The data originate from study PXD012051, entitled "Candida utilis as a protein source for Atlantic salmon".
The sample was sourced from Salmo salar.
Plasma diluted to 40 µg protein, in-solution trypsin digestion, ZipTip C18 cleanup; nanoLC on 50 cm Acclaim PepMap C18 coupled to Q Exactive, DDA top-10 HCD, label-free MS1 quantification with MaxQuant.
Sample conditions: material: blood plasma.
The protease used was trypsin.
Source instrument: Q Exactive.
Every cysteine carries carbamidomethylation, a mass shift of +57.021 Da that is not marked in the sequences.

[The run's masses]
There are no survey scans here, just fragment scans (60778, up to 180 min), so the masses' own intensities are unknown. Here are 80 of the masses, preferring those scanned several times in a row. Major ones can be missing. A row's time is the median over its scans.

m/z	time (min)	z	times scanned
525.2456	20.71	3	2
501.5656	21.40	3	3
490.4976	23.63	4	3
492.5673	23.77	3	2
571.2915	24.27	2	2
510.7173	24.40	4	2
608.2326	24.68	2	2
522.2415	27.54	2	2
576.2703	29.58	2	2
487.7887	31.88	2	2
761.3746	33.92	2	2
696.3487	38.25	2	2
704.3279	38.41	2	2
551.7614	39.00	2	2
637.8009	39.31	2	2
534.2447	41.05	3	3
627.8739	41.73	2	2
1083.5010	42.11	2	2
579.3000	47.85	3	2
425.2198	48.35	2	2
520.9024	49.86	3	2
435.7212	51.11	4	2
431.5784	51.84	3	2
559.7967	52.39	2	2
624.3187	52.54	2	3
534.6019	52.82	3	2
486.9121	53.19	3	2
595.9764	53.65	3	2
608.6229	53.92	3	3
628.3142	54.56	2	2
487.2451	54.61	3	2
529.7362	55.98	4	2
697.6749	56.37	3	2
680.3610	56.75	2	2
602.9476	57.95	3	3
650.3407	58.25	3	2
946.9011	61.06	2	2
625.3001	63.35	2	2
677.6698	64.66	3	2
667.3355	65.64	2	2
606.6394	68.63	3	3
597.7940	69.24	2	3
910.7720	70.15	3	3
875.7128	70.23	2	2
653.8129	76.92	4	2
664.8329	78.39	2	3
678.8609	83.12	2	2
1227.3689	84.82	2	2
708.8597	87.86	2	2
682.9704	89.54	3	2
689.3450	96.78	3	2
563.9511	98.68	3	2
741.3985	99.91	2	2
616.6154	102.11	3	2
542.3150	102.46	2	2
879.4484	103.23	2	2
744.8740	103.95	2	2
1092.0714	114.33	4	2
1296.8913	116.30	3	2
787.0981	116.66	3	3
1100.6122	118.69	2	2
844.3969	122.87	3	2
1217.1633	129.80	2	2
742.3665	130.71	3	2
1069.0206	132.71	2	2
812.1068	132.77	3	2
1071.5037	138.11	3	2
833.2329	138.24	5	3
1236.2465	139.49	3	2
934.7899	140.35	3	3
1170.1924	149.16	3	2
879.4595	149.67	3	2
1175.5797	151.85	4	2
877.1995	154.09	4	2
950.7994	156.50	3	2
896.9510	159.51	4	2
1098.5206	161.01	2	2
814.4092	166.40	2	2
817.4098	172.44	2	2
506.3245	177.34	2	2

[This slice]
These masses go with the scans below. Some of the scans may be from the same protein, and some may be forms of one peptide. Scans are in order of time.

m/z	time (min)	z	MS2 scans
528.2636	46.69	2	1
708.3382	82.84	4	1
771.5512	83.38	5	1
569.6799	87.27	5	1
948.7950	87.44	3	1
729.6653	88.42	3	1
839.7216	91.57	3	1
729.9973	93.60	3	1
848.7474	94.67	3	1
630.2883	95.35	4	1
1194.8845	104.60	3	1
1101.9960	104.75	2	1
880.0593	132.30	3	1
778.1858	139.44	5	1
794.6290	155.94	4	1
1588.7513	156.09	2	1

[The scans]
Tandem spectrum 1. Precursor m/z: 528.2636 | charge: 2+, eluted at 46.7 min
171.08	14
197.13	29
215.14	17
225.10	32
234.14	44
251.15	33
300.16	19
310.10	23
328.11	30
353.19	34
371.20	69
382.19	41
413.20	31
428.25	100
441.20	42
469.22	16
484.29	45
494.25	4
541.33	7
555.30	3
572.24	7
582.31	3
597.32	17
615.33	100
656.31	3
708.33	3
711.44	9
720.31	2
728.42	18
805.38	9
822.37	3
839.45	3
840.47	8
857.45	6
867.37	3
Explained peaks:
m/z 234.14: y2+
m/z 371.20: y3+
m/z 484.29: y4+
m/z 615.33: y5+
m/z 728.42: y6+
m/z 857.45: y7+
m/z 328.11: b3+
m/z 441.20: b4+
m/z 572.24: b5+
m/z 822.37: b7+
m/z 353.19: y3-H2O+
m/z 597.32: y5-H2O+
m/z 839.45: y7-H2O+
m/z 310.10: b3-H2O+
m/z 171.08: a2+
m/z 413.20: a4+
m/z 225.10: int HS
m/z 251.15: int LH
m/z 382.19: int MLH
m/z 469.22: int MLHS
Best hit: [Gln->pyro-Glu]-QSEIMLHSK
Match confidence: 99%

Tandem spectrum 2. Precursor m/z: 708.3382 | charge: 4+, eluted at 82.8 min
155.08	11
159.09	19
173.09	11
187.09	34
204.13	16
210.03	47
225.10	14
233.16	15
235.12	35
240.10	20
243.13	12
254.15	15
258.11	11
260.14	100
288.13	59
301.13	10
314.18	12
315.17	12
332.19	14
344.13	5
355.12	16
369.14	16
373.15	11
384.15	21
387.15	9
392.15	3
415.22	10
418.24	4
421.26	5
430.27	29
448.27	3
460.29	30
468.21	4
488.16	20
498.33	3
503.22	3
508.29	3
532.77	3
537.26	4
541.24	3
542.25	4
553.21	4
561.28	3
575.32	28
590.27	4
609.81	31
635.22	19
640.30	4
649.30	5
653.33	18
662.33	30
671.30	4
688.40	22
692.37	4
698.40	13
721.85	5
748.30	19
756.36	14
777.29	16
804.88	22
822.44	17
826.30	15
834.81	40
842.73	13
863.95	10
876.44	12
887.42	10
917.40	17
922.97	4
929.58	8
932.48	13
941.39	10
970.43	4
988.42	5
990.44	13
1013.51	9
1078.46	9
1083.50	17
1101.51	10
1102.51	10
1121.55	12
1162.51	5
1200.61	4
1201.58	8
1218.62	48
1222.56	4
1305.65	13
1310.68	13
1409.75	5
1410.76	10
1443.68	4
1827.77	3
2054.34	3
Explained peaks:
m/z 204.13: y2+
m/z 332.19: y3+
m/z 460.29: y4+
m/z 575.32: y5+
m/z 688.40: y6+
m/z 418.24: y7++
m/z 532.77: y9++
m/z 1121.55: y10+
m/z 561.28: y10++
m/z 1218.62: y11+
m/z 609.81: y11++
m/z 1305.65: y12+
m/z 653.33: y12++
m/z 721.85: y13++
m/z 1013.51: y18++
m/z 288.13: b2+
m/z 314.18: y3-H2O+
m/z 315.17: y3-NH3+
m/z 932.48: y8-H2O+
m/z 1200.61: y11-H2O+
m/z 1201.58: y11-NH3+
m/z 922.97: y17-H2O++
m/z 260.14: a2+
m/z 369.14: int EQE-H2O
m/z 384.15: int PGND
m/z 387.15: int EQE
m/z 421.26: int HGLI
m/z 159.09: W immonium
Best hit: TWEQEMYHGLIHSPGNDFIDKQGK
Match confidence: 99%

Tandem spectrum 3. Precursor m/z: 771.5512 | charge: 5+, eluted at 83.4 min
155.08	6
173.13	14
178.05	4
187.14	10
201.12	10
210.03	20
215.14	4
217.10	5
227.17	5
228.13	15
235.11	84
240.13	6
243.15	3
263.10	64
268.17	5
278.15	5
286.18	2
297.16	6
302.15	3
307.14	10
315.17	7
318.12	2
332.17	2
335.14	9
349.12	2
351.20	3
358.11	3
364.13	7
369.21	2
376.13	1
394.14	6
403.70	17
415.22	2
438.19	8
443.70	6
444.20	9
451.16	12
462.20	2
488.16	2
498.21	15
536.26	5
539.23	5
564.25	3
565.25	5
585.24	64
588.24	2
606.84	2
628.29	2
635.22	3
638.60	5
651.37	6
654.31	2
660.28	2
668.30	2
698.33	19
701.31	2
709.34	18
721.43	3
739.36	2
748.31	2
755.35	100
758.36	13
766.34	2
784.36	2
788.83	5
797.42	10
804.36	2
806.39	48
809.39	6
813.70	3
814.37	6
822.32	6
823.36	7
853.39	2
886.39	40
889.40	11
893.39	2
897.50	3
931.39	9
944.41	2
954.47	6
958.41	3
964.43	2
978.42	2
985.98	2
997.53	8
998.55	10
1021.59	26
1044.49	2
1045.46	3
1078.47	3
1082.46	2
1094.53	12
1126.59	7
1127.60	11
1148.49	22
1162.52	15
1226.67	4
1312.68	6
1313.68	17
Explained peaks:
m/z 307.14: y2+
m/z 438.19: y3+
m/z 539.23: y4+
m/z 709.34: y6+
m/z 806.39: y7+
m/z 403.70: y7++
m/z 201.12: b2+
m/z 315.17: b3+
m/z 931.39: b8+
m/z 1078.47: b9+
m/z 297.16: b3-H2O+
m/z 889.40: b15-H2O++
m/z 958.41: b16-NH3++
m/z 173.13: a2+
Best hit: TVNKEDEDFQESNKMHSINGYMYGNLPGLTMCK selected as M+3
Match confidence: 60%
Other possibilities: TVNKEDEDFQESNKMHSIN[Deamidated]GYMYGNLPGLTMCK selected as M+2 - 20%; another sequence or form - 20%
Either deamidation, or the instrument picked a heavier isotope.

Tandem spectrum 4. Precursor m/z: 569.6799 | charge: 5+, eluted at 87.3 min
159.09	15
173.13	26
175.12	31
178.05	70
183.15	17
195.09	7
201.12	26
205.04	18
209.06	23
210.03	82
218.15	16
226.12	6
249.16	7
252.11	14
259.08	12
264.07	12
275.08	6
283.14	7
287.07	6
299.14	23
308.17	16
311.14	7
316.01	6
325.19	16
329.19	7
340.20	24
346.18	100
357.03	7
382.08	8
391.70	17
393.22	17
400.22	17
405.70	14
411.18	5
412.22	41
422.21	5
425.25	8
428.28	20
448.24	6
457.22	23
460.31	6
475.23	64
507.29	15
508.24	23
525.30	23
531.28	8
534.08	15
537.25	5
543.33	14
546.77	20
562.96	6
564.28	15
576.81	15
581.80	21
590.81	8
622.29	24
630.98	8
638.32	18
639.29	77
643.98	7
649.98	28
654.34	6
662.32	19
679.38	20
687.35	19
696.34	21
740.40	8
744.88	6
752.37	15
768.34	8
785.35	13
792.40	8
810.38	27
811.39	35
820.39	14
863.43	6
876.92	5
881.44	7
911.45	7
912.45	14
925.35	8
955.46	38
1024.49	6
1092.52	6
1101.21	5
Explained peaks:
m/z 175.12: y1+
m/z 346.18: y3+
m/z 475.23: y4+
m/z 622.29: y5+
m/z 785.35: y6+
m/z 955.46: y8+
m/z 1092.52: y9+
m/z 546.77: y9++
m/z 696.34: y12++
m/z 400.22: b4+
m/z 810.38: b7+
m/z 405.70: b7++
m/z 590.81: b11++
m/z 820.39: b16++
m/z 876.92: b17++
m/z 687.35: b20+++
m/z 457.22: y4-H2O+
m/z 768.34: y6-NH3+
m/z 283.14: b3-H2O+
m/z 581.80: b11-H2O++
m/z 811.39: b16-H2O++
m/z 308.17: int IHG
m/z 411.18: int SWH
m/z 159.09: W immonium
Best hit: GDKVSWHLSGLGSEADIHGLYFEGNR
Match confidence: 90%

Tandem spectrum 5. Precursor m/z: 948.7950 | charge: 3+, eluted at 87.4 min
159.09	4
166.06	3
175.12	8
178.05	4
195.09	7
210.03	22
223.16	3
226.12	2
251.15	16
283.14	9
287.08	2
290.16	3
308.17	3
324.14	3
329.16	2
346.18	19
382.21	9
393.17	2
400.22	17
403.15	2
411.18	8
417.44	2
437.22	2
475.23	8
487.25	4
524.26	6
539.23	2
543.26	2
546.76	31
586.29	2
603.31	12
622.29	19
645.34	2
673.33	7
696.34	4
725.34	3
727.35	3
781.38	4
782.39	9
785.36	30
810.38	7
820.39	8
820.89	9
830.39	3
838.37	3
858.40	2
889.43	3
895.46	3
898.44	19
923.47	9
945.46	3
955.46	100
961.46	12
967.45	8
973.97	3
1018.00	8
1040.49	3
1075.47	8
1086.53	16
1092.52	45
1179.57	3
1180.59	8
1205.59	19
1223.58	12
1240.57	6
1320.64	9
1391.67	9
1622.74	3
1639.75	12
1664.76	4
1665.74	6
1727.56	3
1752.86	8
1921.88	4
Same neutral mass as scan 4, in a different charge state and at about the same time. Recurring here: that scan's y3+, y4+, y5+, y6+, y8+, y9+, y9++ and y12++.
Explained peaks:
m/z 175.12: y1+
m/z 346.18: y3+
m/z 475.23: y4+
m/z 622.29: y5+
m/z 785.36: y6+
m/z 898.44: y7+
m/z 955.46: y8+
m/z 1092.52: y9+
m/z 546.76: y9++
m/z 1205.59: y10+
m/z 603.31: y10++
m/z 1320.64: y11+
m/z 1391.67: y12+
m/z 696.34: y12++
m/z 1664.76: y15+
m/z 889.43: y16++
m/z 1921.88: y18+
m/z 961.46: y18++
m/z 1018.00: y19++
m/z 1086.53: y20++
m/z 1179.57: y21++
m/z 400.22: b4+
m/z 487.25: b5+
m/z 673.33: b6+
m/z 810.38: b7+
m/z 923.47: b8+
m/z 727.35: b14++
m/z 1639.75: b16+
m/z 820.39: b16++
m/z 1752.86: b17+
m/z 945.46: b18++
m/z 973.97: b19++
m/z 329.16: y3-NH3+
m/z 283.14: b3-H2O+
m/z 382.21: b4-H2O+
m/z 1622.74: b16-NH3+
m/z 645.34: a6+
m/z 782.39: a7+
m/z 195.09: int HG
m/z 223.16: int HL-CO
m/z 251.15: int HL
m/z 308.17: int IHG
m/z 324.14: int WH
m/z 411.18: int SWH
m/z 524.26: int SWHL
m/z 159.09: W immonium
m/z 820.89: b16++ 13C
Best hit: GDKVSWHLSGLGSEADIHGLYFEGNR
Match confidence: 99%

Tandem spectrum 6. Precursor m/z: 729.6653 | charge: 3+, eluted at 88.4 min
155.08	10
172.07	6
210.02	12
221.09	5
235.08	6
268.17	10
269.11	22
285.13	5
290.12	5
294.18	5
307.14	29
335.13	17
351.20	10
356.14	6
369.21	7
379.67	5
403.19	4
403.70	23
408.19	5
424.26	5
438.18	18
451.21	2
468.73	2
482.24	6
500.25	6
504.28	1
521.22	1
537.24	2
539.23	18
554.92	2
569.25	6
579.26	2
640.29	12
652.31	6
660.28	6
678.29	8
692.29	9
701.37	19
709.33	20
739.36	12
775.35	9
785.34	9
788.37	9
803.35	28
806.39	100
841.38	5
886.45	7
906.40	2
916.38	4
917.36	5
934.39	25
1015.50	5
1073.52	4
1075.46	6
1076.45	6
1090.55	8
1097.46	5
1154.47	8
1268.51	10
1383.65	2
Explained peaks:
m/z 307.14: y2+
m/z 438.18: y3+
m/z 539.23: y4+
m/z 652.31: y5+
m/z 709.33: y6+
m/z 806.39: y7+
m/z 403.70: y7++
m/z 269.11: b2+
m/z 356.14: b3+
m/z 640.29: b6+
m/z 803.35: b7+
m/z 934.39: b8+
m/z 1097.46: b9+
m/z 1154.47: b10+
m/z 1268.51: b11+
m/z 290.12: y2-NH3+
m/z 521.22: y4-H2O+
m/z 788.37: y7-H2O+
m/z 1015.50: y9-H2O+
m/z 1073.52: y10-NH3+
m/z 451.21: b4-H2O+
m/z 785.34: b7-H2O+
m/z 916.38: b8-H2O+
m/z 917.36: b8-NH3+
m/z 775.35: a7+
m/z 906.40: a8+
m/z 155.08: int PG
m/z 172.07: int NG
m/z 221.09: int GY
m/z 268.17: int LPG
m/z 335.13: int NGY
m/z 369.21: int PGLT
m/z 500.25: int PGLTM
m/z 660.28: int PGLTMC
Best hit: MHSINGYMYGNLPGLTMCK
Match confidence: 99%

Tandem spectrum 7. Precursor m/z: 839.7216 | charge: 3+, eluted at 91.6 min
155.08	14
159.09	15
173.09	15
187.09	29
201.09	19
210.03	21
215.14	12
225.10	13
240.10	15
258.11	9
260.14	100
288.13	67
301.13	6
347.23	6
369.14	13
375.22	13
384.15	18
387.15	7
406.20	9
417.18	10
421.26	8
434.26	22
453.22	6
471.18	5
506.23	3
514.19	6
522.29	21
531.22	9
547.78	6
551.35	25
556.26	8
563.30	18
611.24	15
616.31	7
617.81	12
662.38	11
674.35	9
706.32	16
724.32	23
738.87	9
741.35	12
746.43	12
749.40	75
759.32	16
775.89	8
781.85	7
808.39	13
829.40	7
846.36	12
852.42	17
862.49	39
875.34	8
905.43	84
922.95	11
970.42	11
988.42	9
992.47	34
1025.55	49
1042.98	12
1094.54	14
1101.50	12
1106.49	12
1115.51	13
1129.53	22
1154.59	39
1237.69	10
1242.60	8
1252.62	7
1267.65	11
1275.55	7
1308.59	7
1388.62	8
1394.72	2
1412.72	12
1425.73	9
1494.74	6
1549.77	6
Relative to scan 2, the neutral mass is about 313.18 Da lighter. Recurring here: scan 2's b2+. Moved by the same mass, divided by the ion's charge: scan 2's y6+ to 375.22 (y3+ here), y10+ to 808.39 (y7+ here), y11+ to 905.43 (y8+ here), y11++ to 453.22 (y8++ here), y12+ to 992.47 (y9+ here).
Explained peaks:
m/z 375.22: y3+
m/z 522.29: y4+
m/z 808.39: y7+
m/z 905.43: y8+
m/z 453.22: y8++
m/z 992.47: y9+
m/z 1129.53: y10+
m/z 1242.60: y11+
m/z 1412.72: y13+
m/z 1549.77: y14+
m/z 1115.51: y19++
m/z 288.13: b2+
m/z 417.18: b3+
m/z 1275.55: b10+
m/z 1388.62: b11+
m/z 556.26: y10-H2O++
m/z 260.14: a2+
m/z 369.14: int EQE-H2O
m/z 384.15: int PGND
m/z 387.15: int EQE
m/z 421.26: int HGLI
m/z 531.22: int PGNDF
m/z 159.09: W immonium
Best hit: TWEQEMYHGLIHSPGNDFIDK
Match confidence: 99%

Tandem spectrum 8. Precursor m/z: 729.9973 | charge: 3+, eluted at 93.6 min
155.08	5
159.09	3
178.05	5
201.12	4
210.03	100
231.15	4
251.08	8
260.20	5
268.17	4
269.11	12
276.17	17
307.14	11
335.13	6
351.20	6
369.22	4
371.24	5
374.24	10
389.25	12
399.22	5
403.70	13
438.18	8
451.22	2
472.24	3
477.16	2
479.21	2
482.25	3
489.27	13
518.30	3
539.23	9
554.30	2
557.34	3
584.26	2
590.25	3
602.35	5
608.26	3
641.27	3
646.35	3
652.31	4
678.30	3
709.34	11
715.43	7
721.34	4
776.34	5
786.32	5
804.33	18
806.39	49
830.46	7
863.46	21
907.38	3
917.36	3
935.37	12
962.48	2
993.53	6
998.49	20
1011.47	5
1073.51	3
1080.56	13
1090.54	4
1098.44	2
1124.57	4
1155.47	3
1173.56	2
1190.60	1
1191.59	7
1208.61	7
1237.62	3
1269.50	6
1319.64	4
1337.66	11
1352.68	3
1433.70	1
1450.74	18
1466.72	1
Relative to scan 6, this peptide measures about 1.00 Da heavier. Recurring here: scan 6's b2+, y2+, y3+, y4+, y5+, y6+, y7+ and y7++. Moved by the same mass: that scan's b6+ to 641.27, b7+ to 804.33, b8+ to 935.37, b9+ to 1098.44, b11+ to 1269.50.
Explained peaks:
m/z 307.14: y2+
m/z 438.18: y3+
m/z 539.23: y4+
m/z 652.31: y5+
m/z 709.34: y6+
m/z 806.39: y7+
m/z 403.70: y7++
m/z 1090.54: y10+
m/z 269.11: b2+
m/z 641.27: b6+
m/z 804.33: b7+
m/z 935.37: b8+
m/z 1098.44: b9+
m/z 1269.50: b11+
m/z 1073.51: y10-NH3+
m/z 451.22: b4-H2O+
m/z 786.32: b7-H2O+
m/z 917.36: b8-H2O+
m/z 776.34: a7+
m/z 907.38: a8+
m/z 268.17: int LPG
m/z 335.13: int YGN
m/z 369.22: int PGLT
Best hit: MHSIN[Deamidated]GYMYGNLPGLTMCK
Match confidence: 98%

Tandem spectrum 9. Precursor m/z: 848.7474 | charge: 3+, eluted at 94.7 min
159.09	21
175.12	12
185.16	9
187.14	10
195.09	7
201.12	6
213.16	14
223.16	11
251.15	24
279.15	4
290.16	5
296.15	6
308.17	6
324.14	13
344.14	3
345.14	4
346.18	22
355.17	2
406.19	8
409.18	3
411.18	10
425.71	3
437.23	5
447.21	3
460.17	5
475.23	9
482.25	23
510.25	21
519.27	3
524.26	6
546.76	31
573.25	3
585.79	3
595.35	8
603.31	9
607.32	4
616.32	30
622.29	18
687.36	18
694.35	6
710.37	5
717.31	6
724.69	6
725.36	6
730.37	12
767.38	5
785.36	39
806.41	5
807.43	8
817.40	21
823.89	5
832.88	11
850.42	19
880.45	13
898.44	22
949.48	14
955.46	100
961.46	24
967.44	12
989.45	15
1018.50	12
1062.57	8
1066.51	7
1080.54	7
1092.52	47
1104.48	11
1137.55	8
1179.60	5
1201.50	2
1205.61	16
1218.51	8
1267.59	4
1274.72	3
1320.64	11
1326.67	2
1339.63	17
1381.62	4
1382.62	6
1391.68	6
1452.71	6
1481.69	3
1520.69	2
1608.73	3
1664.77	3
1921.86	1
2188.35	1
Against scan 4, the neutral mass is about 300.14 Da lighter. The peaks in common include that scan's y1+, y3+, y4+, y5+, y6+, y8+, y9+ and y9++. Shifted by that mass: that scan's b7+ to 510.25 (b4+ here).
Explained peaks:
m/z 175.12: y1+
m/z 346.18: y3+
m/z 475.23: y4+
m/z 622.29: y5+
m/z 785.36: y6+
m/z 898.44: y7+
m/z 955.46: y8+
m/z 1092.52: y9+
m/z 546.76: y9++
m/z 1205.61: y10+
m/z 603.31: y10++
m/z 1320.64: y11+
m/z 1391.68: y12+
m/z 1520.69: y13+
m/z 1664.77: y15+
m/z 832.88: y15++
m/z 961.46: y18++
m/z 724.69: y20+++
m/z 510.25: b4+
m/z 710.37: b6+
m/z 767.38: b7+
m/z 880.45: b8+
m/z 1339.63: b13+
m/z 1452.71: b14+
m/z 823.89: b16++
m/z 355.17: b3-H2O+
m/z 482.25: a4+
m/z 195.09: int HG
m/z 201.12: int LS
m/z 223.16: int HL-CO
m/z 251.15: int HL
m/z 296.15: int WH-CO
m/z 308.17: int IHG
m/z 324.14: int WH
m/z 345.14: int GSEA
m/z 411.18: int SWH
m/z 437.23: int WHL
m/z 524.26: int SWHL
m/z 159.09: W immonium
Best hit: VSWHLSGLGSEADIHGLYFEGNR
Match confidence: 99%

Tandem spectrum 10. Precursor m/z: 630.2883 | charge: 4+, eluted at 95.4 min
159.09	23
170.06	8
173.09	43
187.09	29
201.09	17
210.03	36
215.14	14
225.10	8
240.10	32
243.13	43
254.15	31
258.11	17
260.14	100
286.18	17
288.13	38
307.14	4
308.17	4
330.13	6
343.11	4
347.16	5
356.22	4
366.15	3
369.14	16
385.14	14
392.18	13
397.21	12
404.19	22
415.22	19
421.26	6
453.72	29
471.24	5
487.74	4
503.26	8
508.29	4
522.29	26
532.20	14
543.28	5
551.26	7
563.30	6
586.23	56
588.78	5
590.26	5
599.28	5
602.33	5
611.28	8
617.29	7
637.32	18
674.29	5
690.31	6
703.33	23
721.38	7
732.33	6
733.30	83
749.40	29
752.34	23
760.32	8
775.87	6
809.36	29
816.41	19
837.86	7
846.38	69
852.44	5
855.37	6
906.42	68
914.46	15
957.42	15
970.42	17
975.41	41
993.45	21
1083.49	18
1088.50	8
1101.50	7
Against scan 7, this peptide measures about 0.98 Da heavier. The peaks in common include scan 7's b2+ and y4+. Moved by the same mass, divided by the ion's charge: that scan's y7+ to 809.36, y8+ to 906.42, y8++ to 453.72, y9+ to 993.45.
Explained peaks:
m/z 522.29: y4+
m/z 637.32: y5+
m/z 752.34: y6+
m/z 809.36: y7+
m/z 906.42: y8+
m/z 453.72: y8++
m/z 993.45: y9+
m/z 775.87: y14++
m/z 288.13: b2+
m/z 674.29: b5+
m/z 855.37: b14++
m/z 846.38: b14-H2O++
m/z 260.14: a2+
m/z 308.17: int HGL
m/z 385.14: int PGN[Deamidated]D
m/z 421.26: int HGLI
m/z 471.24: int YHGL
m/z 532.20: int PGN[Deamidated]DF
m/z 159.09: W immonium
Best hit: TWEQEMYHGLIHSPGN[Deamidated]DFIDK
Match confidence: 90%

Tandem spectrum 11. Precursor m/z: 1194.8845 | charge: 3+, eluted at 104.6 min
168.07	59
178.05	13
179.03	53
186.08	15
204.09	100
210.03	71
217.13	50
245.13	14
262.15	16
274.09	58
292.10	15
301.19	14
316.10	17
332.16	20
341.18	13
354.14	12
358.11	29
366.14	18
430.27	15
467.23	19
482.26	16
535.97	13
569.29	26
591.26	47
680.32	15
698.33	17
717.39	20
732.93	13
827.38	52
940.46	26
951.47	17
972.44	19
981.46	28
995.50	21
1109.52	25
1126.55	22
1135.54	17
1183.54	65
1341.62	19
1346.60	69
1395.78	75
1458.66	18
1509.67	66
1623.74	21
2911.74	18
Explained peaks:
m/z 482.26: y4+
m/z 569.29: y5+
m/z 698.33: y6+
m/z 827.38: y7+
m/z 940.46: y8+
m/z 1183.54: y10+
m/z 1346.60: y11+
m/z 1509.67: y12+
m/z 245.13: b2+
m/z 332.16: b3+
m/z 591.26: b5+
m/z 981.46: b9+
m/z 1109.52: b10+
m/z 680.32: b12++
m/z 301.19: y3-H2O+
m/z 972.44: b18-NH3++
m/z 217.13: a2+
Best hit: PFSMQPHGVQYSVEQSGTLYYNELEESYTAK
Match confidence: 99%

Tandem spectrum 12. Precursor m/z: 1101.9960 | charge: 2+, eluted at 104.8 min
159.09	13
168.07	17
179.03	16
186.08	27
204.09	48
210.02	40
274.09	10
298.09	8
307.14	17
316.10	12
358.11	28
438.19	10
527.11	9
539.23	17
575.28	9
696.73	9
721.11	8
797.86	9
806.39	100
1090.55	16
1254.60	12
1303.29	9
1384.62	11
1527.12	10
Relative to scan 6, this peptide measures about 16.00 Da heavier. The peaks in common include scan 6's y2+, y3+, y4+ and y7+.
Explained peaks:
m/z 307.14: y2+
m/z 438.19: y3+
m/z 539.23: y4+
m/z 806.39: y7+
m/z 1090.55: y10+
m/z 1384.62: y12+
Best hit: M[Oxidation]HSINGYMYGNLPGLTMCK
Match confidence: 60%
Other possibilities: MHSINGYM[Oxidation]YGNLPGLTMCK - 30%
These differ only in where the modification sits.

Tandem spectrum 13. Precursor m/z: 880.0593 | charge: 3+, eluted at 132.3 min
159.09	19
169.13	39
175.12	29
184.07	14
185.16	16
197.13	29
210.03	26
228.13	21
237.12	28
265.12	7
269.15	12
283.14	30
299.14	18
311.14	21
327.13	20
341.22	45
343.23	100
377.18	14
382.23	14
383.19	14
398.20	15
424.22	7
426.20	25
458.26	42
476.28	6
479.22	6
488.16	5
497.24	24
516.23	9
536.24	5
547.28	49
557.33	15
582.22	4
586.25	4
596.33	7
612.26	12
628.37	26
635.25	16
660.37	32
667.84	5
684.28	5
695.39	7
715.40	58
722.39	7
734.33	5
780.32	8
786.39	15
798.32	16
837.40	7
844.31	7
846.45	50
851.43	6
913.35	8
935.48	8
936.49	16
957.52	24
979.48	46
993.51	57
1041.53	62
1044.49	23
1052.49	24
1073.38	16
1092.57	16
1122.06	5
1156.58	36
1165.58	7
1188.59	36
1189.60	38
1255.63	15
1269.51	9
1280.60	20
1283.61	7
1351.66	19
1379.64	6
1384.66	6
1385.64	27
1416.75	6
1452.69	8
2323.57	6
Explained peaks:
m/z 343.23: y3+
m/z 458.26: y4+
m/z 557.33: y5+
m/z 628.37: y6+
m/z 715.40: y7+
m/z 1041.53: y9+
m/z 1188.59: y10+
m/z 1351.66: y11+
m/z 327.13: b4+
m/z 426.20: b5+
m/z 497.24: b6+
m/z 612.26: b7+
m/z 798.32: b9+
m/z 913.35: b10+
m/z 1073.38: b11+
m/z 479.22: b6-H2O+
m/z 780.32: b9-H2O+
m/z 1269.51: b13-H2O+
m/z 398.20: a5+
m/z 383.19: int PVAD
m/z 1189.60: y10+ 13C
Best hit: DGGPVADDADCITYFYYSAVDPVK
Match confidence: 99%

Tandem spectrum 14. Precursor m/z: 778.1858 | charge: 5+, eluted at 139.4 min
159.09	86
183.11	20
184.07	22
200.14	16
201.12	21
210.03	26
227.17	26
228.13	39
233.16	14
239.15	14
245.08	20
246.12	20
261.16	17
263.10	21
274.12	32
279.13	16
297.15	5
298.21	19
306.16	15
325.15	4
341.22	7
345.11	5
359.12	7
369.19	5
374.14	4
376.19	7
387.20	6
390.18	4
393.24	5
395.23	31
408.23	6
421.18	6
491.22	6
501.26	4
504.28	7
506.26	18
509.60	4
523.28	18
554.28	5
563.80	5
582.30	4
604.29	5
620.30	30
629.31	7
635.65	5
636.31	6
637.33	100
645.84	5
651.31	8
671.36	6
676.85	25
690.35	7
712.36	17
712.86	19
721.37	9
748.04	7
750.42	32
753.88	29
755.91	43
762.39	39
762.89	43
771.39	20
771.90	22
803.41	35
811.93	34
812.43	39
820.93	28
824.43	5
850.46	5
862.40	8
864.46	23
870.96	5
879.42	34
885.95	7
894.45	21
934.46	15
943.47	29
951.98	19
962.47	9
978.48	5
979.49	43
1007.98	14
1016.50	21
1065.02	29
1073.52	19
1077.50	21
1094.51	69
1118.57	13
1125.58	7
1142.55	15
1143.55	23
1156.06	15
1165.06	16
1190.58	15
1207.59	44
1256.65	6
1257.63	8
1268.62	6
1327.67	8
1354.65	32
Explained peaks:
m/z 395.23: y3+
m/z 523.28: y4+
m/z 637.33: y5+
m/z 750.42: y6+
m/z 864.46: y7+
m/z 979.49: y8+
m/z 1094.51: y9+
m/z 1207.59: y10+
m/z 1354.65: y11+
m/z 1125.58: b9+
m/z 771.39: b13++
m/z 820.93: b14++
m/z 894.45: b15++
m/z 951.98: b16++
m/z 1016.50: b17++
m/z 1073.52: b18++
m/z 506.26: y4-NH3+
m/z 620.30: y5-NH3+
m/z 962.47: y8-NH3+
m/z 1077.50: y9-NH3+
m/z 1190.58: y10-NH3+
m/z 239.15: b2-H2O+
m/z 824.43: b7-NH3+
m/z 554.28: b9-H2O++
m/z 676.85: b11-NH3++
m/z 712.36: b12-NH3++
m/z 762.39: b13-H2O++
m/z 762.89: b13-NH3++
m/z 811.93: b14-H2O++
m/z 812.43: b14-NH3++
m/z 885.95: b15-NH3++
m/z 943.47: b16-NH3++
m/z 1007.98: b17-NH3++
m/z 1065.02: b18-NH3++
m/z 1165.06: b20-NH3++
m/z 1257.63: b21-H2O++
m/z 183.11: int TV-H2O
m/z 200.14: int NL-CO
m/z 201.12: int TV
m/z 228.13: int NL
m/z 233.16: int FL-CO
m/z 245.08: int DE
m/z 246.12: int SW-CO
m/z 261.16: int FL
m/z 263.10: int FD
m/z 274.12: int SW
m/z 359.12: int DEN
m/z 369.19: int LSW-H2O
m/z 376.19: int FLD
m/z 387.20: int LSW
m/z 390.18: int NQF
m/z 421.18: int SWF
m/z 159.09: W immonium
m/z 712.86: b12-NH3++ 13C
Best hit: QKNVNKEFHMLATVFDENLSWFLDDNINQFTK selected as M+1
Match confidence: 98%

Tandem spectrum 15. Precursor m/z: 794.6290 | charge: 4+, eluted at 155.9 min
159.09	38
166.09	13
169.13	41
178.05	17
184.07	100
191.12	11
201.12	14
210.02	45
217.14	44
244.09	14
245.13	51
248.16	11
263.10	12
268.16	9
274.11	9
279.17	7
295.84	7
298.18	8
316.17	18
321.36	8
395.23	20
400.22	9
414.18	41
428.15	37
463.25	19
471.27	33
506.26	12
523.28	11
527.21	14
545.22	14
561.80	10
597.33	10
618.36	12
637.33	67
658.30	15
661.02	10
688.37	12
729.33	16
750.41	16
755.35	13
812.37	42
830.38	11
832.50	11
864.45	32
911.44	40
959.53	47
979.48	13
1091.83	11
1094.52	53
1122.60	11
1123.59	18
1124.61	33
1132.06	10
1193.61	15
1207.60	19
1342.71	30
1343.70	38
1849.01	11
Explained peaks:
m/z 248.16: y2+
m/z 395.23: y3+
m/z 523.28: y4+
m/z 637.33: y5+
m/z 750.41: y6+
m/z 864.45: y7+
m/z 979.48: y8+
m/z 1094.52: y9+
m/z 1207.60: y10+
m/z 414.18: b3+
m/z 545.22: b4+
m/z 658.30: b5+
m/z 729.33: b6+
m/z 830.38: b7+
m/z 506.26: y4-NH3+
m/z 527.21: b4-H2O+
m/z 812.37: b7-H2O+
m/z 911.44: b8-H2O+
m/z 316.17: int MLA
m/z 159.09: W immonium
Best hit: EFHMLATVFDENLSWFLDDNINQFTK selected as M+1
Match confidence: 95%

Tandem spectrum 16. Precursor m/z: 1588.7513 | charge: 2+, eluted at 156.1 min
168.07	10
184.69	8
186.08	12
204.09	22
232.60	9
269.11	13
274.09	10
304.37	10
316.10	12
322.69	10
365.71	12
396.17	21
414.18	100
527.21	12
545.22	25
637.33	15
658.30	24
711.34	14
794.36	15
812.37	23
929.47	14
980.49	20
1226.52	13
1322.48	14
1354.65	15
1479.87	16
Explained peaks:
m/z 637.33: y5+
m/z 1354.65: y11+
m/z 414.18: b3+
m/z 545.22: b4+
m/z 658.30: b5+
m/z 929.47: b8+
m/z 396.17: b3-H2O+
m/z 527.21: b4-H2O+
m/z 711.34: b6-H2O+
m/z 812.37: b7-H2O+
m/z 269.11: int HM
Best hit: EFHMLATVFDENLSWFLDDNINQFTK selected as M+2
Match confidence: 60%
Other possibilities: another sequence or form - 40%

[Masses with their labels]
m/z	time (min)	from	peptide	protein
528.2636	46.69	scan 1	[Gln->pyro-Glu]-QSEIMLHSK	ferroxidase (A0A1S3KL83)
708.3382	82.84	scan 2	TWEQEMYHGLIHSPGNDFIDKQGK	ferroxidase (A0A1S3KL83)
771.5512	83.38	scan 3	TVNKEDEDFQESNKMHSINGYMYGNLPGLTMCK selected as M+3 (uncertain)	ferroxidase (A0A1S3KL83), if the peptide is right
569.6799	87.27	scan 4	GDKVSWHLSGLGSEADIHGLYFEGNR	ferroxidase (A0A1S3KL83)
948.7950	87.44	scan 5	GDKVSWHLSGLGSEADIHGLYFEGNR	ferroxidase (A0A1S3KL83)
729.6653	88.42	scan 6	MHSINGYMYGNLPGLTMCK	ferroxidase (A0A1S3KL83)
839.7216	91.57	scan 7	TWEQEMYHGLIHSPGNDFIDK	ferroxidase (A0A1S3KL83)
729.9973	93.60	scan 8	MHSIN[Deamidated]GYMYGNLPGLTMCK	ferroxidase (A0A1S3KL83)
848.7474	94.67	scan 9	VSWHLSGLGSEADIHGLYFEGNR	ferroxidase (A0A1S3KL83)
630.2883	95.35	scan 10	TWEQEMYHGLIHSPGN[Deamidated]DFIDK	ferroxidase (A0A1S3KL83)
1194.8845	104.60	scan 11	PFSMQPHGVQYSVEQSGTLYYNELEESYTAK	ferroxidase (A0A1S3KL83)
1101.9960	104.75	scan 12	M[Oxidation]HSINGYMYGNLPGLTMCK (site uncertain)	ferroxidase (A0A1S3KL83)
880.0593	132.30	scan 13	DGGPVADDADCITYFYYSAVDPVK	ferroxidase (A0A1S3KL83)
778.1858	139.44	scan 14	QKNVNKEFHMLATVFDENLSWFLDDNINQFTK selected as M+1	ferroxidase (A0A1S3KL83)
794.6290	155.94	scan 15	EFHMLATVFDENLSWFLDDNINQFTK selected as M+1	ferroxidase (A0A1S3KL83)
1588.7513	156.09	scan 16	EFHMLATVFDENLSWFLDDNINQFTK selected as M+2 (uncertain)	ferroxidase (A0A1S3KL83), if the peptide is right

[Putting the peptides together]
- Scans 1, 2, 4, 5, 6, 7, 8, 9, 10, 11, 12, 13, 14 and 15: 10 peptides of ferroxidase (cp, A0A1S3KL83). These scans cover residues 514-544, 579-602, 625-656, 674-718, 778-786 and 804-827 of its 1122 residues. Scans 3 and 16 may belong here too.